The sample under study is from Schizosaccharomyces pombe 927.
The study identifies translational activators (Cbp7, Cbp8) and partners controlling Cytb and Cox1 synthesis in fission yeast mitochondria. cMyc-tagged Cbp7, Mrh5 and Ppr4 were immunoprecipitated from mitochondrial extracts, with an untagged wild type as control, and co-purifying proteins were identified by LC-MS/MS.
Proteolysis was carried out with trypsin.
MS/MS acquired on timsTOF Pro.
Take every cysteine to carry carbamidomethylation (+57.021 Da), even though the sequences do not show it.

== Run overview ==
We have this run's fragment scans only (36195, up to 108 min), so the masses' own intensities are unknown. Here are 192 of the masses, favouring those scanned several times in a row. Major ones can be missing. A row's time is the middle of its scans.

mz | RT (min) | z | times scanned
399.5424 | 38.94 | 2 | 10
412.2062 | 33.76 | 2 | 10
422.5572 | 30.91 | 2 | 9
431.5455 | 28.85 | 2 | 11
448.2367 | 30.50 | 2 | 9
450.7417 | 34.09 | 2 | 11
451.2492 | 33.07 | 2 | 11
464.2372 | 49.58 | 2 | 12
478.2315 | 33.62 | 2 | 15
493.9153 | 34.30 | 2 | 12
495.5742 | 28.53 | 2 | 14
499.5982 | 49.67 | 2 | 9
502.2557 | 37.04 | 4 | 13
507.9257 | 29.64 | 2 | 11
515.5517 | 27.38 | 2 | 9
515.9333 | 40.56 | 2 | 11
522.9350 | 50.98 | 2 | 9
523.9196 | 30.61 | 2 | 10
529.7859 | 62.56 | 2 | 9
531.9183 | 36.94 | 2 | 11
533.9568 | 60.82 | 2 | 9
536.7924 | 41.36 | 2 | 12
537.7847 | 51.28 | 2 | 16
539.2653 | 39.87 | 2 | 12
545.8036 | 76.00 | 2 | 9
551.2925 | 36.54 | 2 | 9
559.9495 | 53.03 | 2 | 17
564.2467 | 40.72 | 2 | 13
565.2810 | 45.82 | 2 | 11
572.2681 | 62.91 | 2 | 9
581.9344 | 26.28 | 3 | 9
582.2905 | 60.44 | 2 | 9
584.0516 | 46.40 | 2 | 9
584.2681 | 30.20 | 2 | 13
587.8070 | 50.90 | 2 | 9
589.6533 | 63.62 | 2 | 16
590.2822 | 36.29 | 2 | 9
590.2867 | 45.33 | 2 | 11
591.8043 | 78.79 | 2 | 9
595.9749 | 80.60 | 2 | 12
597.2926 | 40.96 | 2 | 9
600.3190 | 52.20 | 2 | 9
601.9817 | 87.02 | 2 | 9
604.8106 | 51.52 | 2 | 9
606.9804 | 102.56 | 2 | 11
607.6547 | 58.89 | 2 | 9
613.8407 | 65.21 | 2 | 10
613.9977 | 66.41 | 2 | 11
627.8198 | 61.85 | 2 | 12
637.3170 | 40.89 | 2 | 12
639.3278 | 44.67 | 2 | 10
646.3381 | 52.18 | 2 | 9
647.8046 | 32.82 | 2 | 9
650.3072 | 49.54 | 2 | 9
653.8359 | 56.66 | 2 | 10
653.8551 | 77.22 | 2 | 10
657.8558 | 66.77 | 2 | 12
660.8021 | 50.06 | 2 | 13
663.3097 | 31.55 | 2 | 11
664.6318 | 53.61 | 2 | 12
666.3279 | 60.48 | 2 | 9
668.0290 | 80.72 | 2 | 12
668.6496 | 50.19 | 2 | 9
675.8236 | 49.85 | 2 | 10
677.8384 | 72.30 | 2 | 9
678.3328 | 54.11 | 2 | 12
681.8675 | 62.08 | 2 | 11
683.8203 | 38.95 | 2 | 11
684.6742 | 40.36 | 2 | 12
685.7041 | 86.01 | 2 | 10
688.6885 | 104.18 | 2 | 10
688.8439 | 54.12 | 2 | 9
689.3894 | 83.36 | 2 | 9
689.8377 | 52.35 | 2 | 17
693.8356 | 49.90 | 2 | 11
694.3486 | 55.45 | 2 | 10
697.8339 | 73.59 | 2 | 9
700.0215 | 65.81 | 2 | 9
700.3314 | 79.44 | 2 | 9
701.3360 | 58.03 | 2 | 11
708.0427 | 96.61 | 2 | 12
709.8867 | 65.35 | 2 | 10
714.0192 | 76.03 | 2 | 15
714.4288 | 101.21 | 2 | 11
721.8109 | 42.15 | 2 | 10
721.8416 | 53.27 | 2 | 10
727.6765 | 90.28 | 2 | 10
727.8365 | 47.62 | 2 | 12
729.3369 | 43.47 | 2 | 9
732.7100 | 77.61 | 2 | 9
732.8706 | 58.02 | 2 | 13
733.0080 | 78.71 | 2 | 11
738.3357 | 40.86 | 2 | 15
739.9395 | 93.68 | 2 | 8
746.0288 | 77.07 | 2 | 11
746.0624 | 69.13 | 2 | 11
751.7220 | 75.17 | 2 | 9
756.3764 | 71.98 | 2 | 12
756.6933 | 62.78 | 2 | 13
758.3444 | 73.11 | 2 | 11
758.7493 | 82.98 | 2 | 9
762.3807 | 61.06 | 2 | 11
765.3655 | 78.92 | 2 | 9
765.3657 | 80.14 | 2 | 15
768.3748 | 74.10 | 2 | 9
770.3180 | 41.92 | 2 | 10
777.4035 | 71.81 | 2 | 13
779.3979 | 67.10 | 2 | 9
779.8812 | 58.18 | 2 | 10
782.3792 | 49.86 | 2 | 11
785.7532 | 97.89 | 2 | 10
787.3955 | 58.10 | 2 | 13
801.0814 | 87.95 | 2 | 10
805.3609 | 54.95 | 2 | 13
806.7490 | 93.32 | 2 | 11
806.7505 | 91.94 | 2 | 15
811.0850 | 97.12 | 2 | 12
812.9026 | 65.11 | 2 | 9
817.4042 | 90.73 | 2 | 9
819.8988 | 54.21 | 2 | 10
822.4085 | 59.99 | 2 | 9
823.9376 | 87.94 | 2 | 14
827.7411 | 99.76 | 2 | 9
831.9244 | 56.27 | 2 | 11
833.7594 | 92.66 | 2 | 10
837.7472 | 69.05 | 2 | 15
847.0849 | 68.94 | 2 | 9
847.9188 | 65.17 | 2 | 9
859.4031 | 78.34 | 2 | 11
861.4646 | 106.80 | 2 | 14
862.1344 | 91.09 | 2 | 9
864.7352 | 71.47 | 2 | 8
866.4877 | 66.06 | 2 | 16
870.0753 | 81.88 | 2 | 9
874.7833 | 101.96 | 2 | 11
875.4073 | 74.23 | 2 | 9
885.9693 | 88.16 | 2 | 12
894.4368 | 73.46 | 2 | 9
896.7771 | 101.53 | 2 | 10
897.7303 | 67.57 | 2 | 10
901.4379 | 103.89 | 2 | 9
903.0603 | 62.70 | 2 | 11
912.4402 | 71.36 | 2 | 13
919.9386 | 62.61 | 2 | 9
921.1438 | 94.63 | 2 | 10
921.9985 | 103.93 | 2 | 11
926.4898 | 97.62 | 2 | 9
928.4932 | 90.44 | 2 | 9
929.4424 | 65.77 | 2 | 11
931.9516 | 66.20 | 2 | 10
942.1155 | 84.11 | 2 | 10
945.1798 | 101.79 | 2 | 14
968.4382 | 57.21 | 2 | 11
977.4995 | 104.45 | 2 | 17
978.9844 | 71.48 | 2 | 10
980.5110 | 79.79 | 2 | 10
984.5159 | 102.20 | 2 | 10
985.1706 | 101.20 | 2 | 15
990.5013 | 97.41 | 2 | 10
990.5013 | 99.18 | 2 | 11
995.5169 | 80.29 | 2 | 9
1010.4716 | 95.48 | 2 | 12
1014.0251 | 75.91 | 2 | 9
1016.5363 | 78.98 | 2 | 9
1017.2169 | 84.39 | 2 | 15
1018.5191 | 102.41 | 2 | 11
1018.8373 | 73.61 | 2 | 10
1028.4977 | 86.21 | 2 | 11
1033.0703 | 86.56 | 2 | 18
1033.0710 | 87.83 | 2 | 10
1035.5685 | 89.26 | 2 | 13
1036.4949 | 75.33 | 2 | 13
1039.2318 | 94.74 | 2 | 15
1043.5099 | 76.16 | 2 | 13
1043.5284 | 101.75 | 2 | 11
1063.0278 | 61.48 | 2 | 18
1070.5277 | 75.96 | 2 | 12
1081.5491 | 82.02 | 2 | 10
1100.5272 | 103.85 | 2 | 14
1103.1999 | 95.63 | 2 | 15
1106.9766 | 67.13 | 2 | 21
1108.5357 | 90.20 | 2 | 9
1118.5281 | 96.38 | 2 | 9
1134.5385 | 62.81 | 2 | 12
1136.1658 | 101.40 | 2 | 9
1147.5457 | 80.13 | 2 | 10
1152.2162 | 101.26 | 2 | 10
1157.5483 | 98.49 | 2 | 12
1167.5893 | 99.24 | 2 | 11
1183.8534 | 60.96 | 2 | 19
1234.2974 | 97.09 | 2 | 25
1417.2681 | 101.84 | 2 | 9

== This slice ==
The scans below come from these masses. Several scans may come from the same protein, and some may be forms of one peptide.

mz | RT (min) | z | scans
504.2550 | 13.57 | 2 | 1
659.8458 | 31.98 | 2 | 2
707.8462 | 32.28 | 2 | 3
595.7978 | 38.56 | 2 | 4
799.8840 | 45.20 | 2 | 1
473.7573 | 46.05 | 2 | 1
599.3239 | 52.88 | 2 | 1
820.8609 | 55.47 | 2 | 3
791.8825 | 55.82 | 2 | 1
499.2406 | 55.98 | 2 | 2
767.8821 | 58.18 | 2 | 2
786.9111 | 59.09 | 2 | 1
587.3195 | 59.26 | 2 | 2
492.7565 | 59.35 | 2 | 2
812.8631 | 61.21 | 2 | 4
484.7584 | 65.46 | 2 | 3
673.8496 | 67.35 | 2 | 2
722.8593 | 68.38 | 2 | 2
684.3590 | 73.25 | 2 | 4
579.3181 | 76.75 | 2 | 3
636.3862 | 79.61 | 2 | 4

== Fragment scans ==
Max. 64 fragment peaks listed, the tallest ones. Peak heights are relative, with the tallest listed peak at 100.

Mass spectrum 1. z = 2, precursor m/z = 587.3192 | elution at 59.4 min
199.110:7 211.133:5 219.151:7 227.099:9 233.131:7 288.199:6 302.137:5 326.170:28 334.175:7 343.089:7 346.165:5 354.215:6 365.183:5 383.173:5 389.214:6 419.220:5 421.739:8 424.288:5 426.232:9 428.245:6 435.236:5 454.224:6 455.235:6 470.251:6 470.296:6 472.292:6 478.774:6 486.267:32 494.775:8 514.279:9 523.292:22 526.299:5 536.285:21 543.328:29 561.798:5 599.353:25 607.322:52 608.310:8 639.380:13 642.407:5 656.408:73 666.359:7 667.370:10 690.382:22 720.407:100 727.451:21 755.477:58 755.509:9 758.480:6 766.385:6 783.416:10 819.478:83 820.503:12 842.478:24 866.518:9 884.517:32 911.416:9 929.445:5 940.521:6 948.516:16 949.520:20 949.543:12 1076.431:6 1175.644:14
Suggested sequence: GAPEVIATM[Oxidation]LR (prob. 99%)
Identified fragments:
288.199,y2
326.170,int(PEV)
426.232,a5
435.236,y3
454.224,b5
514.279,y9-18(2+)
523.292,y9(2+)
536.285,y4
543.328,y5-64
607.322,y5
656.408,y6-64
720.407,y6
755.477,y7-64
819.478,y7
884.517,y8-64
948.516,y8

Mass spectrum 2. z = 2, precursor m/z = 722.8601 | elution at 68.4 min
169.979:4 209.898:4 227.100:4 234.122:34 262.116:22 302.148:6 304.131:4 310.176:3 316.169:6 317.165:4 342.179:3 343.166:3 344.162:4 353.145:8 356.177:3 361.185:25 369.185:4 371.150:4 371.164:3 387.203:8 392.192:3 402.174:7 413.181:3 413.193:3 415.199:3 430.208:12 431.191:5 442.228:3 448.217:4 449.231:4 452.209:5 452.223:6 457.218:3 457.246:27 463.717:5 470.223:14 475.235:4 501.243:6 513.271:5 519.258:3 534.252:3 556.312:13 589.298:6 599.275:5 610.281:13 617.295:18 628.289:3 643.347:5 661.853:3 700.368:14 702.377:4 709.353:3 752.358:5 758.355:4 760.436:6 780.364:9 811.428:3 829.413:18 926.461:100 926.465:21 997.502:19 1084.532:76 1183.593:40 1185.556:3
Suggested sequence: NFVSAPEGSVFYK (prob. 99%)
Identified fragments:
234.122,a2
262.116,b2
310.176,y2
342.179,y6-17(2+)
344.162,b3-17
361.185,b3
430.208,b4-18
431.191,b4-17
448.217,b4
457.246,y3
470.223,int(PEGSV)
501.243,b5-18
519.258,b5
534.252,y10-17(2+)
556.312,y4
599.275,b6-17
617.295,int(PEGSVF)
643.347,y5
700.368,y6
829.413,y7
926.461,y8
997.502,y9
1084.532,y10
1183.593,y11

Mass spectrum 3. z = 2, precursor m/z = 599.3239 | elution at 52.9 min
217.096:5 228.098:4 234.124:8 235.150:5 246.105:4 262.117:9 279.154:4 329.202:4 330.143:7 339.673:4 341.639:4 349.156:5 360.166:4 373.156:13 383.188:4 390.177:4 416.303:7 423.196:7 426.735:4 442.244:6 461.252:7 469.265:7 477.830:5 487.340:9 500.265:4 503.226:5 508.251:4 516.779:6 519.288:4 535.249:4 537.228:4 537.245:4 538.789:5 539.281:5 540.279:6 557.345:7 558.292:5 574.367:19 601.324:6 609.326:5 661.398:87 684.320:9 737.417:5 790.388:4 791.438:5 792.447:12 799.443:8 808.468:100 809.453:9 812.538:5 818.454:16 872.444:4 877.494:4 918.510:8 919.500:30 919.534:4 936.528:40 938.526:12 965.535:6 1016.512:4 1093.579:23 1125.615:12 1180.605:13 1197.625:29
Suggested sequence: NFQFSSALKR (prob. 99%)
Identified fragments:
234.124,a2
262.117,b2
390.177,b3
416.303,y3
487.340,y4
537.245,b4
557.345,y5-17
574.367,y5
661.398,y6
791.438,y7-17
808.468,y7
918.510,y8-18
919.500,y8-17
936.528,y8

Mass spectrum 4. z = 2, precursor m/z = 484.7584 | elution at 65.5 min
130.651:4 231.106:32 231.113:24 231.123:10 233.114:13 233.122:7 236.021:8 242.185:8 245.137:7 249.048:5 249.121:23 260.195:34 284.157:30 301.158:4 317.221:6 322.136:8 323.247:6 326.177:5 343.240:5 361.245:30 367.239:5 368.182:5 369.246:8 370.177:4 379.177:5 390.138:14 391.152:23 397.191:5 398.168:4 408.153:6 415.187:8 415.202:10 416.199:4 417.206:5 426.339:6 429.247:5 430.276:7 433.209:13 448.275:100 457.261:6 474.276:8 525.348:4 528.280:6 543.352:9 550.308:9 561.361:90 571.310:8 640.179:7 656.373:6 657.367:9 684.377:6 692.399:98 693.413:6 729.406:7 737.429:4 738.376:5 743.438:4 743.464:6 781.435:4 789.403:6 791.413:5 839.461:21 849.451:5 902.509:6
Suggested sequence: EFMISTLK (prob. 99%)
Identified fragments:
242.185,y2-18
249.121,a2
260.195,y2
343.240,y3-18
361.245,y3
408.153,b3
433.209,int(MIST)
448.275,y4
543.352,y5-18
561.361,y5
692.399,y6
839.461,y7

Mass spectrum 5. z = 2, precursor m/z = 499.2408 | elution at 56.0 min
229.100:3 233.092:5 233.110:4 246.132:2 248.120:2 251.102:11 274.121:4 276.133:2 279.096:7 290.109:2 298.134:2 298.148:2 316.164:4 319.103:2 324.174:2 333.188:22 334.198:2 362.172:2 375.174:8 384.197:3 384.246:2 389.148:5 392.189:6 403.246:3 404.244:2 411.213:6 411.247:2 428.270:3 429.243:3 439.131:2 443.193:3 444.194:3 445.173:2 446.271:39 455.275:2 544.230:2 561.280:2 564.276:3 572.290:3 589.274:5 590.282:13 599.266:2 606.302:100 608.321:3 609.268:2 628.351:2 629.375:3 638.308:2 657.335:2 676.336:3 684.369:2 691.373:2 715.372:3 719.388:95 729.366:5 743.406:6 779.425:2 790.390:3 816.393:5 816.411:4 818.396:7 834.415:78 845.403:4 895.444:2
Suggested sequence: YDLCITGR (prob. 99%)
Identified fragments:
251.102,a2
274.121,int(LC)
279.096,b2
316.164,y3-17
333.188,y3
389.148,int(DLC)
429.243,y4-17
446.271,y4
589.274,y5-17
606.302,y5
719.388,y6
816.411,y7-18
834.415,y7

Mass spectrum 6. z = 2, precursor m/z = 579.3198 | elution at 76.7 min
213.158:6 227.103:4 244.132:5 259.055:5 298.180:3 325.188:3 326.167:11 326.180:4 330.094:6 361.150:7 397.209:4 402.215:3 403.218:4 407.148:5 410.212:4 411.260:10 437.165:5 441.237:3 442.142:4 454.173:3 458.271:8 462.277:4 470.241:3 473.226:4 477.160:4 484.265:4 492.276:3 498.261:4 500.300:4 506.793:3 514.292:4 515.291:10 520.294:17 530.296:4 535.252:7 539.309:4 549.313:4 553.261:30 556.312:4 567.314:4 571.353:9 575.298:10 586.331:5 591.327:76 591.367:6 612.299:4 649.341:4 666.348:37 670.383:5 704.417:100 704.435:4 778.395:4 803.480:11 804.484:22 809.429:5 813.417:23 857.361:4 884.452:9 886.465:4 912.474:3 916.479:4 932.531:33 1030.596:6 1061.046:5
Relative to scan 1, the neutral mass is about 16.00 Da lighter. Moved by the same mass: that scan's y4 to 520.294, y5 to 591.327, y6 to 704.417, y7 to 803.480, y8 to 932.531.
Suggested sequence: GAPEVIATMLR (prob. 99%)
Identified fragments:
213.158,int(VI)
227.103,int(PE)
397.209,int(APEV)
402.215,y3-17
515.291,y9(2+)
520.294,y4
549.313,b6-18
567.314,b6
591.327,y5
704.417,y6
803.480,y7
932.531,y8

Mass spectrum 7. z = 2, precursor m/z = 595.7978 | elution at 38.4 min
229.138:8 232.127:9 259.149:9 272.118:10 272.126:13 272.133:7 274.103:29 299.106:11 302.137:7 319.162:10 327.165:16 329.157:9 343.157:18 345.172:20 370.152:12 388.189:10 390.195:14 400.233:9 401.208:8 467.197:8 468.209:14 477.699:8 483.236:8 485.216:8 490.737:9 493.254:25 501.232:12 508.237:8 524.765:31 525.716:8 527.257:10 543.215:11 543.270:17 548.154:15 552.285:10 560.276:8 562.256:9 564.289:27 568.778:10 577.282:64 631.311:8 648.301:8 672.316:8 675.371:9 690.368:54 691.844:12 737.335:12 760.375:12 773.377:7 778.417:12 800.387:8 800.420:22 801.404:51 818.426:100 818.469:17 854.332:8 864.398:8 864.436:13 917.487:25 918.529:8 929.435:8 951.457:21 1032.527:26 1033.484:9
Suggested sequence: ASDVQLTEAEK (prob. 99%)
Identified fragments:
274.103,b3
302.137,int(SDV)
401.208,y7-17(2+)
501.232,b5
560.276,y10(2+)
577.282,y5
690.368,y6
800.420,y7-18
801.404,y7-17
818.426,y7
917.487,y8
1032.527,y9

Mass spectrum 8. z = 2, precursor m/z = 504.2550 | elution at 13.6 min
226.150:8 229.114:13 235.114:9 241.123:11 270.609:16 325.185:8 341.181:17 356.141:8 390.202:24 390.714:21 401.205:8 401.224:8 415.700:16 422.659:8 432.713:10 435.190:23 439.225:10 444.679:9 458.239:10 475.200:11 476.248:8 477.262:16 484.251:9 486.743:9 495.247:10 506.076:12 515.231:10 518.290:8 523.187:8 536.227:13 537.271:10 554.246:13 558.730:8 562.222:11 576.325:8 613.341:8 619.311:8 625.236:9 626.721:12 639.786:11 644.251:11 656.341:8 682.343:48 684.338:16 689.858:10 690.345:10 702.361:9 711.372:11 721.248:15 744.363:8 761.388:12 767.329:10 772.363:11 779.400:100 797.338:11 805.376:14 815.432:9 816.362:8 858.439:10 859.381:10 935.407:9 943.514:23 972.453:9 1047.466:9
Suggested sequence: EVPKDYEK (prob. 95%)
Identified fragments:
229.114,b2
341.181,int(PKD)
390.202,y6(2+)
439.225,y3
495.247,parent-18(2+)
536.227,y4-18
554.246,y4
682.343,y5
761.388,y6-18
779.400,y6

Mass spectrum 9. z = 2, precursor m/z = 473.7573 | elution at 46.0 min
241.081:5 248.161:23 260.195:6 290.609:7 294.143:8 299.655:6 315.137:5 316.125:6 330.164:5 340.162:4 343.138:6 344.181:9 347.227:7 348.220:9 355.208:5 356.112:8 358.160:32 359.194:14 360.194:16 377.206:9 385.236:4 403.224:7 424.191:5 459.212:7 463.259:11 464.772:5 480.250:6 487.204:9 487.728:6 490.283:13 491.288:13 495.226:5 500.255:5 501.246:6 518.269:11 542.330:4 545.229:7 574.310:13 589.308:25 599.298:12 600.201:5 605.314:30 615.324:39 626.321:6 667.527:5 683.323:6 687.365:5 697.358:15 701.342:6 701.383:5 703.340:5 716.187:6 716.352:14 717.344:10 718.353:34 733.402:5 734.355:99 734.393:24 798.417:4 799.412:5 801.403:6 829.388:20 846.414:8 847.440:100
Suggested sequence: VLEDLETK (prob. 98%)
Identified fragments:
248.161,y2
344.181,int(LET)
358.160,int(LED)
359.194,y3-18
377.206,y3
459.212,int(DLET)
487.204,int(EDLE)
490.283,y4
605.314,y5
716.352,y6-18
734.355,y6
847.440,y7

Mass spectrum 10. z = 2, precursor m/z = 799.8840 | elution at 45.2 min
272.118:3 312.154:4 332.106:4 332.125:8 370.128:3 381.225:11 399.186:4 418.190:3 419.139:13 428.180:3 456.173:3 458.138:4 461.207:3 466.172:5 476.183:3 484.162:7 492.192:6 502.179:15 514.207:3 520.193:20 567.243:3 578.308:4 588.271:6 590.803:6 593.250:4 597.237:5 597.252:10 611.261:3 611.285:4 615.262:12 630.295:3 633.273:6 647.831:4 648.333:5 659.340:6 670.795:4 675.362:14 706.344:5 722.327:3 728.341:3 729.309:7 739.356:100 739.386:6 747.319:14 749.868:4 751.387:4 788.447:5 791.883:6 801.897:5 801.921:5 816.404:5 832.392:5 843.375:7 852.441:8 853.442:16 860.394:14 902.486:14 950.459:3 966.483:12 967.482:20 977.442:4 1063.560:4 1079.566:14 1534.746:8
Suggested sequence: STDDTINLPM[Oxidation]NPHK (prob. 99%)
Identified fragments:
381.225,y3
419.139,b4
492.192,a5
502.179,b5-18
520.193,b5
578.308,y5-64
590.803,y10(2+)
593.250,int(PM[Oxidation]NPH)
615.262,b6-18
633.273,b6
648.333,y11(2+)
675.362,y6-64
722.327,y6-17
729.309,b7-18
739.356,y6
747.319,b7
788.447,y7-64
843.375,b8-17
852.441,y7
860.394,b8
902.486,y8-64
966.483,y8
1079.566,y9

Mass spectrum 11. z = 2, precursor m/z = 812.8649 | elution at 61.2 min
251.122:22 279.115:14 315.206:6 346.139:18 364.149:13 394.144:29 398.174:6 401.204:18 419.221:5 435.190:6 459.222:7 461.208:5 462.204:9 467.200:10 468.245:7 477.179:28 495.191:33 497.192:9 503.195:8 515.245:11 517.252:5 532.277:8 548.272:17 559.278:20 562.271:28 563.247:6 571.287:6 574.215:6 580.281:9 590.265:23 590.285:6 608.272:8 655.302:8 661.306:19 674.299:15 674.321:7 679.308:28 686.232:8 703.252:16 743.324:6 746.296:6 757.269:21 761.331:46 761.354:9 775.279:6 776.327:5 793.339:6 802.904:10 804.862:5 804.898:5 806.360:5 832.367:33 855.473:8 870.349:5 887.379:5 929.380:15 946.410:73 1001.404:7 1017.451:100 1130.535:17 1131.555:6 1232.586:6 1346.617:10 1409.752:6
Suggested sequence: MFDTLANASDDEAPK (prob. 99%)
Identified fragments:
251.122,a2
279.115,b2
315.206,y3
346.139,int(FDT-18)
364.149,int(FDT)
394.144,b3
401.204,int(DTLA)
477.179,b4-18
495.191,b4
559.278,y5
580.281,a5
590.265,b5-18
608.272,b5
661.306,b6-18
674.299,y6
679.308,b6
743.324,y7-18
761.331,y7
776.327,b7-17
832.367,y8
929.380,y9-17
946.410,y9
1017.451,y10
1130.535,y11
1346.617,y13

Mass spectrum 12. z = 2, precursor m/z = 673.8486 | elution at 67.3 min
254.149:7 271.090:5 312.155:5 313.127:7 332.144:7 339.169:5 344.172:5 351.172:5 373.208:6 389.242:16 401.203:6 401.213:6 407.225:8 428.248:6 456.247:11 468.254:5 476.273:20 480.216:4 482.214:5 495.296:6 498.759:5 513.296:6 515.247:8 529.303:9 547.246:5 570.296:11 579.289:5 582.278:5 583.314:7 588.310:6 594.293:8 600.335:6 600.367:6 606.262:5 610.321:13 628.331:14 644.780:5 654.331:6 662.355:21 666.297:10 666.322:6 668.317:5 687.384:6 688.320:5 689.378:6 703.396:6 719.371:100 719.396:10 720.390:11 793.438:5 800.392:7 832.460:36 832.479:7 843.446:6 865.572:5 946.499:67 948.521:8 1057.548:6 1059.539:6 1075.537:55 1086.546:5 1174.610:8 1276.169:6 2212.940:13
Suggested sequence: ATVENLGWSIEK (prob. 99%)
Identified fragments:
254.149,b3-18
373.208,a4
389.242,y3
401.203,b4
456.247,int(VENL)
476.273,y4
515.247,b5
579.289,y10-17(2+)
600.335,a6
610.321,b6-18
628.331,b6
662.355,y5
668.317,b7-17
719.371,y6
832.460,y7
946.499,y8
1057.548,y9-18
1075.537,y9
1174.610,y10

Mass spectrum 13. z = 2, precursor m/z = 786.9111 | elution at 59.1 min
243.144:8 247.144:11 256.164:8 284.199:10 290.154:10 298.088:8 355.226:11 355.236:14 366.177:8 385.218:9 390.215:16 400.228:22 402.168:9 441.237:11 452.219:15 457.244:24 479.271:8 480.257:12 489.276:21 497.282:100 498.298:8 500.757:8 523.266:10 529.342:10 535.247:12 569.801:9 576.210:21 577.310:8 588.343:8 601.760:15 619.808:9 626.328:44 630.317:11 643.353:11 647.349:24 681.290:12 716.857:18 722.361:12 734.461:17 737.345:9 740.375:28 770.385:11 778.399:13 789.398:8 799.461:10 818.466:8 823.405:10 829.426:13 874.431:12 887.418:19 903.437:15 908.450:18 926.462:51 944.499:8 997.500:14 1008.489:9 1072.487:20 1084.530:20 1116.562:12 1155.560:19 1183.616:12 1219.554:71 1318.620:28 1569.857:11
Relative to scan 2, this peptide measures about 128.10 Da heavier. Shared peaks include that scan's y3, y5, y7, y8, y9, y10 and y11. Moved by the same mass: scan 2's b2 to 390.215 (b3 here), b3 to 489.276 (b4 here), b5 to 647.349 (b6 here).
Suggested sequence: KNFVSAPEGSVFYK (prob. 99%)
Identified fragments:
243.144,b2
390.215,b3
457.244,y3
489.276,b4
626.328,y5-17
630.317,b6-17
643.353,y5
647.349,b6
778.399,parent-17(2+)
829.426,y7
908.450,y8-18
926.462,y8
997.500,y9
1084.530,y10
1116.562,b11
1183.616,y11
Another precursor seems to contribute: AALVFGQM[Oxidation]NEPPGAR (2+), giving b3 256.164, b4 355.236, y4 400.228, y5 497.282, y10 1072.487, y11 1219.554, y12 1318.620

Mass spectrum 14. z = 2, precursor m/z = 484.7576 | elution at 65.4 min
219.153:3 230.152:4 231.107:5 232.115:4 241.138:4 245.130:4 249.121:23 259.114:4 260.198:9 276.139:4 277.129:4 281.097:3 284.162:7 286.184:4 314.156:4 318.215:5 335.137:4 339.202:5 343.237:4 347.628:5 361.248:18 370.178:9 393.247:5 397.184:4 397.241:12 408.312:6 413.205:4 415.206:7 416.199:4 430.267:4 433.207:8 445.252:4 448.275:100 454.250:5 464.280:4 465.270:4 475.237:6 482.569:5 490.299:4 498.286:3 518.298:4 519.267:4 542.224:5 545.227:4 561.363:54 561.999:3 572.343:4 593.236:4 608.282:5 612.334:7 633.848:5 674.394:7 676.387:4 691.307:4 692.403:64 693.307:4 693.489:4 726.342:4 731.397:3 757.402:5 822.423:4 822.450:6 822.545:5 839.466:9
The same precursor as scan 4 and at about the same time. The peaks in common include that scan's y2, y3, y4, y5, y6 and y7.
Suggested sequence: EFMISTLK (prob. 99%)
Identified fragments:
249.121,a2
260.198,y2
343.237,y3-18
361.248,y3
430.267,y4-18
448.275,y4
561.363,y5
608.282,b5
674.394,y6-18
691.307,b6-18
692.403,y6
822.423,b7
822.450,y7-17
839.466,y7

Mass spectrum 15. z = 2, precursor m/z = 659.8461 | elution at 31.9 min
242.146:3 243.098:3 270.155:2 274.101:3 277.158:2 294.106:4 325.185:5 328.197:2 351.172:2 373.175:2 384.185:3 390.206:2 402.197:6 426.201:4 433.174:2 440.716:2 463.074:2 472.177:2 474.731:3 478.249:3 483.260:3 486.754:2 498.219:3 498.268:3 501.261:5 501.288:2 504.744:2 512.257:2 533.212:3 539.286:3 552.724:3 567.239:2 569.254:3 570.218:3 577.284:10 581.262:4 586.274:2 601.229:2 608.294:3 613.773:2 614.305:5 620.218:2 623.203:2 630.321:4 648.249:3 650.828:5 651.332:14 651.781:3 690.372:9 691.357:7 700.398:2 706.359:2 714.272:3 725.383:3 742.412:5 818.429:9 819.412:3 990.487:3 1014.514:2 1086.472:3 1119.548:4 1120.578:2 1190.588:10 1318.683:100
Compared with scan 7, the neutral mass is about 128.10 Da heavier. The peaks in common include that scan's y5, y6 and y7. Moved by the same mass: scan 7's b3 to 402.197 (b4 here).
Suggested sequence: KASDVQLTEAEK (prob. 99%)
Identified fragments:
274.101,int(ASD)
373.175,int(ASDV)
384.185,b4-18
402.197,b4
478.249,b9-17(2+)
483.260,b5-18
486.754,b9(2+)
501.261,b5
577.284,y5
651.332,parent-17(2+)
690.372,y6
725.383,b7-17
742.412,b7
818.429,y7
1014.514,y9-18
1119.548,y10
1190.588,y11
1318.683,parent

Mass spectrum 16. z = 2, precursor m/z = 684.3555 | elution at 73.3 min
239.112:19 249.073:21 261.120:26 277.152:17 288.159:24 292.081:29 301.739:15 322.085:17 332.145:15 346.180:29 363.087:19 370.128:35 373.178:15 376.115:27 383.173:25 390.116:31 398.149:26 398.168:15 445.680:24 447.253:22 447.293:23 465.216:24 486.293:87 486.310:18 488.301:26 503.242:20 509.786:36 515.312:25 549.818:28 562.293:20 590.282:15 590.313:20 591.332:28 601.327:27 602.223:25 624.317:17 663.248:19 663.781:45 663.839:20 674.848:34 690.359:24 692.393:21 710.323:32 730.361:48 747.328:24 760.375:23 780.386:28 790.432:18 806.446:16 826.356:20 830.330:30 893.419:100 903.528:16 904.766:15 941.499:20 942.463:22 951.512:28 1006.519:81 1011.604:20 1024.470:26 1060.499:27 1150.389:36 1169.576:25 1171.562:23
Suggested sequence: VVYLYEDPLEK (prob. 99%)
Identified fragments:
486.293,y4
601.327,y5
730.361,y6
893.419,y7
1006.519,y8
1169.576,y9

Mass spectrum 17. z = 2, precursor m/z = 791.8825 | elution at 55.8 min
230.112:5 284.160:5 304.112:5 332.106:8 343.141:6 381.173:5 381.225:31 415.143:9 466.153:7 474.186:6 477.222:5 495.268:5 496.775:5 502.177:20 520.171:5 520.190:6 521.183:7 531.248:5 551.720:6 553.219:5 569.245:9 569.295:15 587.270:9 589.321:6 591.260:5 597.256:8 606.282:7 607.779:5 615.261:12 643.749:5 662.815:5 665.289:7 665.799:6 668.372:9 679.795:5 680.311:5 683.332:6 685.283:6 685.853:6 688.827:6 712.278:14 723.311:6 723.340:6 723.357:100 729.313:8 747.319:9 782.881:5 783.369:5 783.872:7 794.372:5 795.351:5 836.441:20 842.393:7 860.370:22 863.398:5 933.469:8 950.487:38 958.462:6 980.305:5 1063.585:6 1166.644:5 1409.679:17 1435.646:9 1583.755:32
Compared with scan 10, the neutral mass is about 16.00 Da lighter. Recurring here: that scan's b5, b7 and y3. Moved by the same mass: that scan's y6 to 723.357, y7 to 836.441, y8 to 950.487, y9 to 1063.585.
Suggested sequence: STDDTINLPMNPHK (prob. 99%)
Identified fragments:
304.112,b3
343.141,int(PMN)
381.225,y3
495.268,y4
502.177,b5-18
520.190,b5
615.261,b6-18
688.827,y12-18(2+)
723.357,y6
729.313,b7-18
747.319,b7
782.881,parent-18(2+)
783.369,parent-17(2+)
783.872,parent-17(2+)+i
836.441,y7
842.393,b8-18
933.469,y8-17
950.487,y8
1063.585,y9

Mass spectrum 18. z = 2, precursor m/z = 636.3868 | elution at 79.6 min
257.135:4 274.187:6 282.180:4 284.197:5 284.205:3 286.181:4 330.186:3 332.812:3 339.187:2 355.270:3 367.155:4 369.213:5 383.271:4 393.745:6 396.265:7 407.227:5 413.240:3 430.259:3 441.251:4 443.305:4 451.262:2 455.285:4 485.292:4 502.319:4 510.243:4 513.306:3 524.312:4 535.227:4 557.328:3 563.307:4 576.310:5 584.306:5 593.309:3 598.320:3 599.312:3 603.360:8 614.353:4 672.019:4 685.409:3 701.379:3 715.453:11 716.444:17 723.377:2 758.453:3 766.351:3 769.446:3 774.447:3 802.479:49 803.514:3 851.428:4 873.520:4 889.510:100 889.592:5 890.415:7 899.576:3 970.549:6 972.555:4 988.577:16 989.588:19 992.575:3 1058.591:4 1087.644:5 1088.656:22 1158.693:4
Suggested sequence: LAVVSSITNIVR (prob. 99%)
Identified fragments:
274.187,y2
284.197,b3
355.270,a4
383.271,b4
557.328,b6
715.453,y6
802.479,y7
889.510,y8
988.577,y9
989.588,y9+i
1087.644,y10
1158.693,y11

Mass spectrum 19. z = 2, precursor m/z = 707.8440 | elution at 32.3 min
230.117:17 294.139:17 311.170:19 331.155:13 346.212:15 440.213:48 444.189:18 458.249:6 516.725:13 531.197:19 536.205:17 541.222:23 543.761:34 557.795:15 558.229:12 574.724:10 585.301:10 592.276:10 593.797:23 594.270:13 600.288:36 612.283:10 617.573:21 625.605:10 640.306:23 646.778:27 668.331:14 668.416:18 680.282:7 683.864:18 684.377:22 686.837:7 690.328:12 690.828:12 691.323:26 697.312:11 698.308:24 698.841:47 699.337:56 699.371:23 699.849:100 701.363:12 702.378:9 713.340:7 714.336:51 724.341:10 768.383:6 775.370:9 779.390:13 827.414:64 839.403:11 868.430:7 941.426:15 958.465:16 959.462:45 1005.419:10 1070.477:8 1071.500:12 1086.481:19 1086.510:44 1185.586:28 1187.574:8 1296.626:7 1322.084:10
Suggested sequence: QTVQMLNNSSHR (prob. 99%)
Identified fragments:
230.117,b2
311.170,b3-18
440.213,b4-17
543.761,y9(2+)
600.288,y5
612.283,b11-17(2+)
697.312,y6-17
698.841,parent-18(2+)
699.337,parent-17(2+)
701.363,b6
714.336,y6
827.414,y7
941.426,y8-17
958.465,y8
1086.481,b10-17
1086.510,y9
1185.586,y10

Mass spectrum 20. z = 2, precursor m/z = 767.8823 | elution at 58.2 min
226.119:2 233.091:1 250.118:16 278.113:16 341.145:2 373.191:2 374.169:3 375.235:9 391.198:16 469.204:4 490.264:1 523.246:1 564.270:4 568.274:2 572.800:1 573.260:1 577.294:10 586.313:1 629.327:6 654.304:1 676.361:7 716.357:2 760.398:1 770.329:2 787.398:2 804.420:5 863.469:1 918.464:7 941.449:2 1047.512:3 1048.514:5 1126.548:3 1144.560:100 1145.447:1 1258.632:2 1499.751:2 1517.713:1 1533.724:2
Suggested sequence: NYIPENQVSDLSR (prob. 99%)
Identified fragments:
250.118,a2
278.113,b2
341.145,int(PEN)
373.191,b3-18
374.169,b3-17
375.235,y3
391.198,b3
469.204,int(PENQ)
490.264,y4
564.270,y10-17(2+)
568.274,int(PENQV)
577.294,y5
629.327,y11(2+)
676.361,y6
787.398,y7-17
804.420,y7
918.464,y8
1047.512,y9
1126.548,y10-18
1144.560,y10

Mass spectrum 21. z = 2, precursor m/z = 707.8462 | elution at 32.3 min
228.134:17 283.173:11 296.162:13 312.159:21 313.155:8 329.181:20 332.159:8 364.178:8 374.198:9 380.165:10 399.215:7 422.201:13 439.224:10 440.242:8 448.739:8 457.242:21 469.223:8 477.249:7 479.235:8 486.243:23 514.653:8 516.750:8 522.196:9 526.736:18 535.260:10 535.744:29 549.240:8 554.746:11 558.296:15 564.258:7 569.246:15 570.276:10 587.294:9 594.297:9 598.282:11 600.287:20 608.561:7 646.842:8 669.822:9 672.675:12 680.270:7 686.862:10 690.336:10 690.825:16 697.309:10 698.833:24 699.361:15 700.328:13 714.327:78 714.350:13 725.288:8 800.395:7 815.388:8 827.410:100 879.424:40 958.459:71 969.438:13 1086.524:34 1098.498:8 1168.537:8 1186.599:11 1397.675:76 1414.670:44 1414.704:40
The same precursor as scan 19 and at about the same time. The peaks in common include scan 19's y5, y6, y7, y8 and y9.
Suggested sequence: QTVQMLNNSSHR (prob. 99%)
Identified fragments:
228.134,int(VQ)
312.159,b3-17
329.181,b3
399.215,y3
439.224,b4-18
457.242,b4
469.223,y4-17
486.243,y4
570.276,b5-18
600.287,y5
697.309,y6-17
698.833,parent-18(2+)
714.327,y6
827.410,y7
958.459,y8
1086.524,y9
1168.537,y10-17

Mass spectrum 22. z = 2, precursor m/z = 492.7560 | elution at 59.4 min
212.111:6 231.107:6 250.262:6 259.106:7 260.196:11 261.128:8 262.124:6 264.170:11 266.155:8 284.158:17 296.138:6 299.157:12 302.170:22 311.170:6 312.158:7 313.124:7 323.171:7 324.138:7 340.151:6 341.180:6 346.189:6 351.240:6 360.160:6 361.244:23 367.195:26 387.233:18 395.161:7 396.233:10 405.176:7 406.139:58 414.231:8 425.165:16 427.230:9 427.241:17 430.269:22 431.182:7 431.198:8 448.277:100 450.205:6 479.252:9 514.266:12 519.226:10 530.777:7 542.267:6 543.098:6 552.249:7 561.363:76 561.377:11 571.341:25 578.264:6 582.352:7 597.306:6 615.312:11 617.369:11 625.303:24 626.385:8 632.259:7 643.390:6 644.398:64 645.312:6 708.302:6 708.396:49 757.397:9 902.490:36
Relative to scan 4, this peptide measures about 16.00 Da heavier. The peaks in common include scan 4's y2, y3, y4 and y5. Moved by the same mass: that scan's y6 to 708.396.
Suggested sequence: EFM[Oxidation]ISTLK (prob. 99%)
Identified fragments:
259.106,b2-18
260.196,y2
302.170,int(IST)
346.189,y6-17(2+)
361.244,y3
406.139,b3-18
430.269,y4-18
448.277,y4
519.226,b4-18
561.363,y5
644.398,y6-64
708.396,y6

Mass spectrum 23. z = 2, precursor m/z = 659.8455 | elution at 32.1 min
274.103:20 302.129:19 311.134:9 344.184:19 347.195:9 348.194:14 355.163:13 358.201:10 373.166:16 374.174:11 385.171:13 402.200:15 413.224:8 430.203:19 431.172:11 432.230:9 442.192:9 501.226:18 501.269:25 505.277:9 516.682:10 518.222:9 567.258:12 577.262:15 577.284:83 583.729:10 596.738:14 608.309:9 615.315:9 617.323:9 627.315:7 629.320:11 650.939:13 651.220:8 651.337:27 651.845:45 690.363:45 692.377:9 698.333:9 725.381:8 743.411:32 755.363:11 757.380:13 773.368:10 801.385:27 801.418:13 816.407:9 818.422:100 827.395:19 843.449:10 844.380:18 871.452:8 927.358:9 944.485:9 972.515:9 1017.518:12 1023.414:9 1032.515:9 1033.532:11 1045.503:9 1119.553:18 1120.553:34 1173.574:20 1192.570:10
Same precursor as scan 15 and at about the same time. Recurring here: scan 15's b4, b5, y5, y6, y7 and y10.
Suggested sequence: KASDVQLTEAEK (prob. 99%)
Identified fragments:
274.103,int(ASD)
344.184,int(LTE)
347.195,y3
385.171,b4-17
402.200,b4
413.224,b8-18(2+)
501.269,b5
577.284,y5
629.320,b6
651.337,parent-17(2+)
690.363,y6
725.381,b7-17
801.385,y7-17
818.422,y7
843.449,b8
972.515,b9
1032.515,y9
1119.553,y10
1173.574,y11-17

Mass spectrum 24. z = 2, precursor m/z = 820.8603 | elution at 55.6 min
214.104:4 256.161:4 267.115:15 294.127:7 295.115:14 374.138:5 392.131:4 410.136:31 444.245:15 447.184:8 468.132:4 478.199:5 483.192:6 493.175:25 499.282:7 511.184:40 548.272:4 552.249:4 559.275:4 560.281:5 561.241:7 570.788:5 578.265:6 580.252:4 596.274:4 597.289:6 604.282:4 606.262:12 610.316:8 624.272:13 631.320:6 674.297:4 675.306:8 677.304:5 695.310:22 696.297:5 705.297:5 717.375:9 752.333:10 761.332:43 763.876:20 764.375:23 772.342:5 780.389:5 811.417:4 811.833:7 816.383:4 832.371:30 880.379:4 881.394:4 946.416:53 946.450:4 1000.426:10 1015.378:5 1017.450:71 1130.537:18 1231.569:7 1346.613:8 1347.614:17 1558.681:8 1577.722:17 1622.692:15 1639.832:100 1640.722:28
Relative to scan 11, this peptide measures about 15.99 Da heavier. The peaks in common include that scan's y5, y6, y7, y8, y9, y10, y11 and y13. Shifted by that mass: scan 11's b2 to 295.115, b3 to 410.136, b4 to 511.184, b5 to 624.272, b6 to 695.310.
Suggested sequence: M[Oxidation]FDTLANASDDEAPK (prob. 99%)
Identified fragments:
267.115,a2
295.115,b2
392.131,b3-18
410.136,b3
444.245,y4
483.192,a4
493.175,b4-18
511.184,b4
559.275,y5
596.274,a5
606.262,b5-18
624.272,b5
674.297,y6
677.304,b6-18
695.310,b6
761.332,y7
832.371,y8
880.379,b8
946.416,y9
1000.426,y10-17
1017.450,y10
1130.537,y11
1231.569,y12
1346.613,y13
1640.722,parent

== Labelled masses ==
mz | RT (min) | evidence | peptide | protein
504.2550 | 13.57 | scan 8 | EVPKDYEK | cta4
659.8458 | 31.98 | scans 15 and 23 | KASDVQLTEAEK | cta4
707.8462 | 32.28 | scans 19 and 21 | QTVQMLNNSSHR | cta4
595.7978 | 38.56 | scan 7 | ASDVQLTEAEK | cta4
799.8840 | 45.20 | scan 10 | STDDTINLPM[Oxidation]NPHK | cta4
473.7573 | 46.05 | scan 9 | VLEDLETK | cta4
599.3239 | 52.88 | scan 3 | NFQFSSALKR | cta4
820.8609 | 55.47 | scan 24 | M[Oxidation]FDTLANASDDEAPK | cta4
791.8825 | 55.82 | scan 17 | STDDTINLPMNPHK | cta4
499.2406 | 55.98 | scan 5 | YDLCITGR | cta4
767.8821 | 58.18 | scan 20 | NYIPENQVSDLSR | cta4
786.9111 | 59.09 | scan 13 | KNFVSAPEGSVFYK | cta4
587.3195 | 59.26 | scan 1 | GAPEVIATM[Oxidation]LR | cta4
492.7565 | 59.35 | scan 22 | EFM[Oxidation]ISTLK | cta4
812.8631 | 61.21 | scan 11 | MFDTLANASDDEAPK | cta4
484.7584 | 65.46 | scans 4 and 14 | EFMISTLK | cta4
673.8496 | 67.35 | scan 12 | ATVENLGWSIEK | cta4
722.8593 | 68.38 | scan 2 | NFVSAPEGSVFYK | cta4
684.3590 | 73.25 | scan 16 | VVYLYEDPLEK | cta4
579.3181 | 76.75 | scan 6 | GAPEVIATMLR | cta4
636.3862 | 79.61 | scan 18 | LAVVSSITNIVR | cta4

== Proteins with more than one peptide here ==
- Scans 1, 2, 3, 4, 5, 6, 7, 8, 9, 10, 11, 12, 13, 14, 15, 16, 17, 18, 19, 20, 21, 22, 23 and 24: 17 peptides of Endoplasmic reticulum transmembrane helix translocase (cta4, O14072). These scans cover residues 551-576, 584-593, 615-633, 655-667, 692-703, 746-759, 769-776, 806-813, 909-928, 940-954, 970-981 and 1081-1091 of its 1211 residues.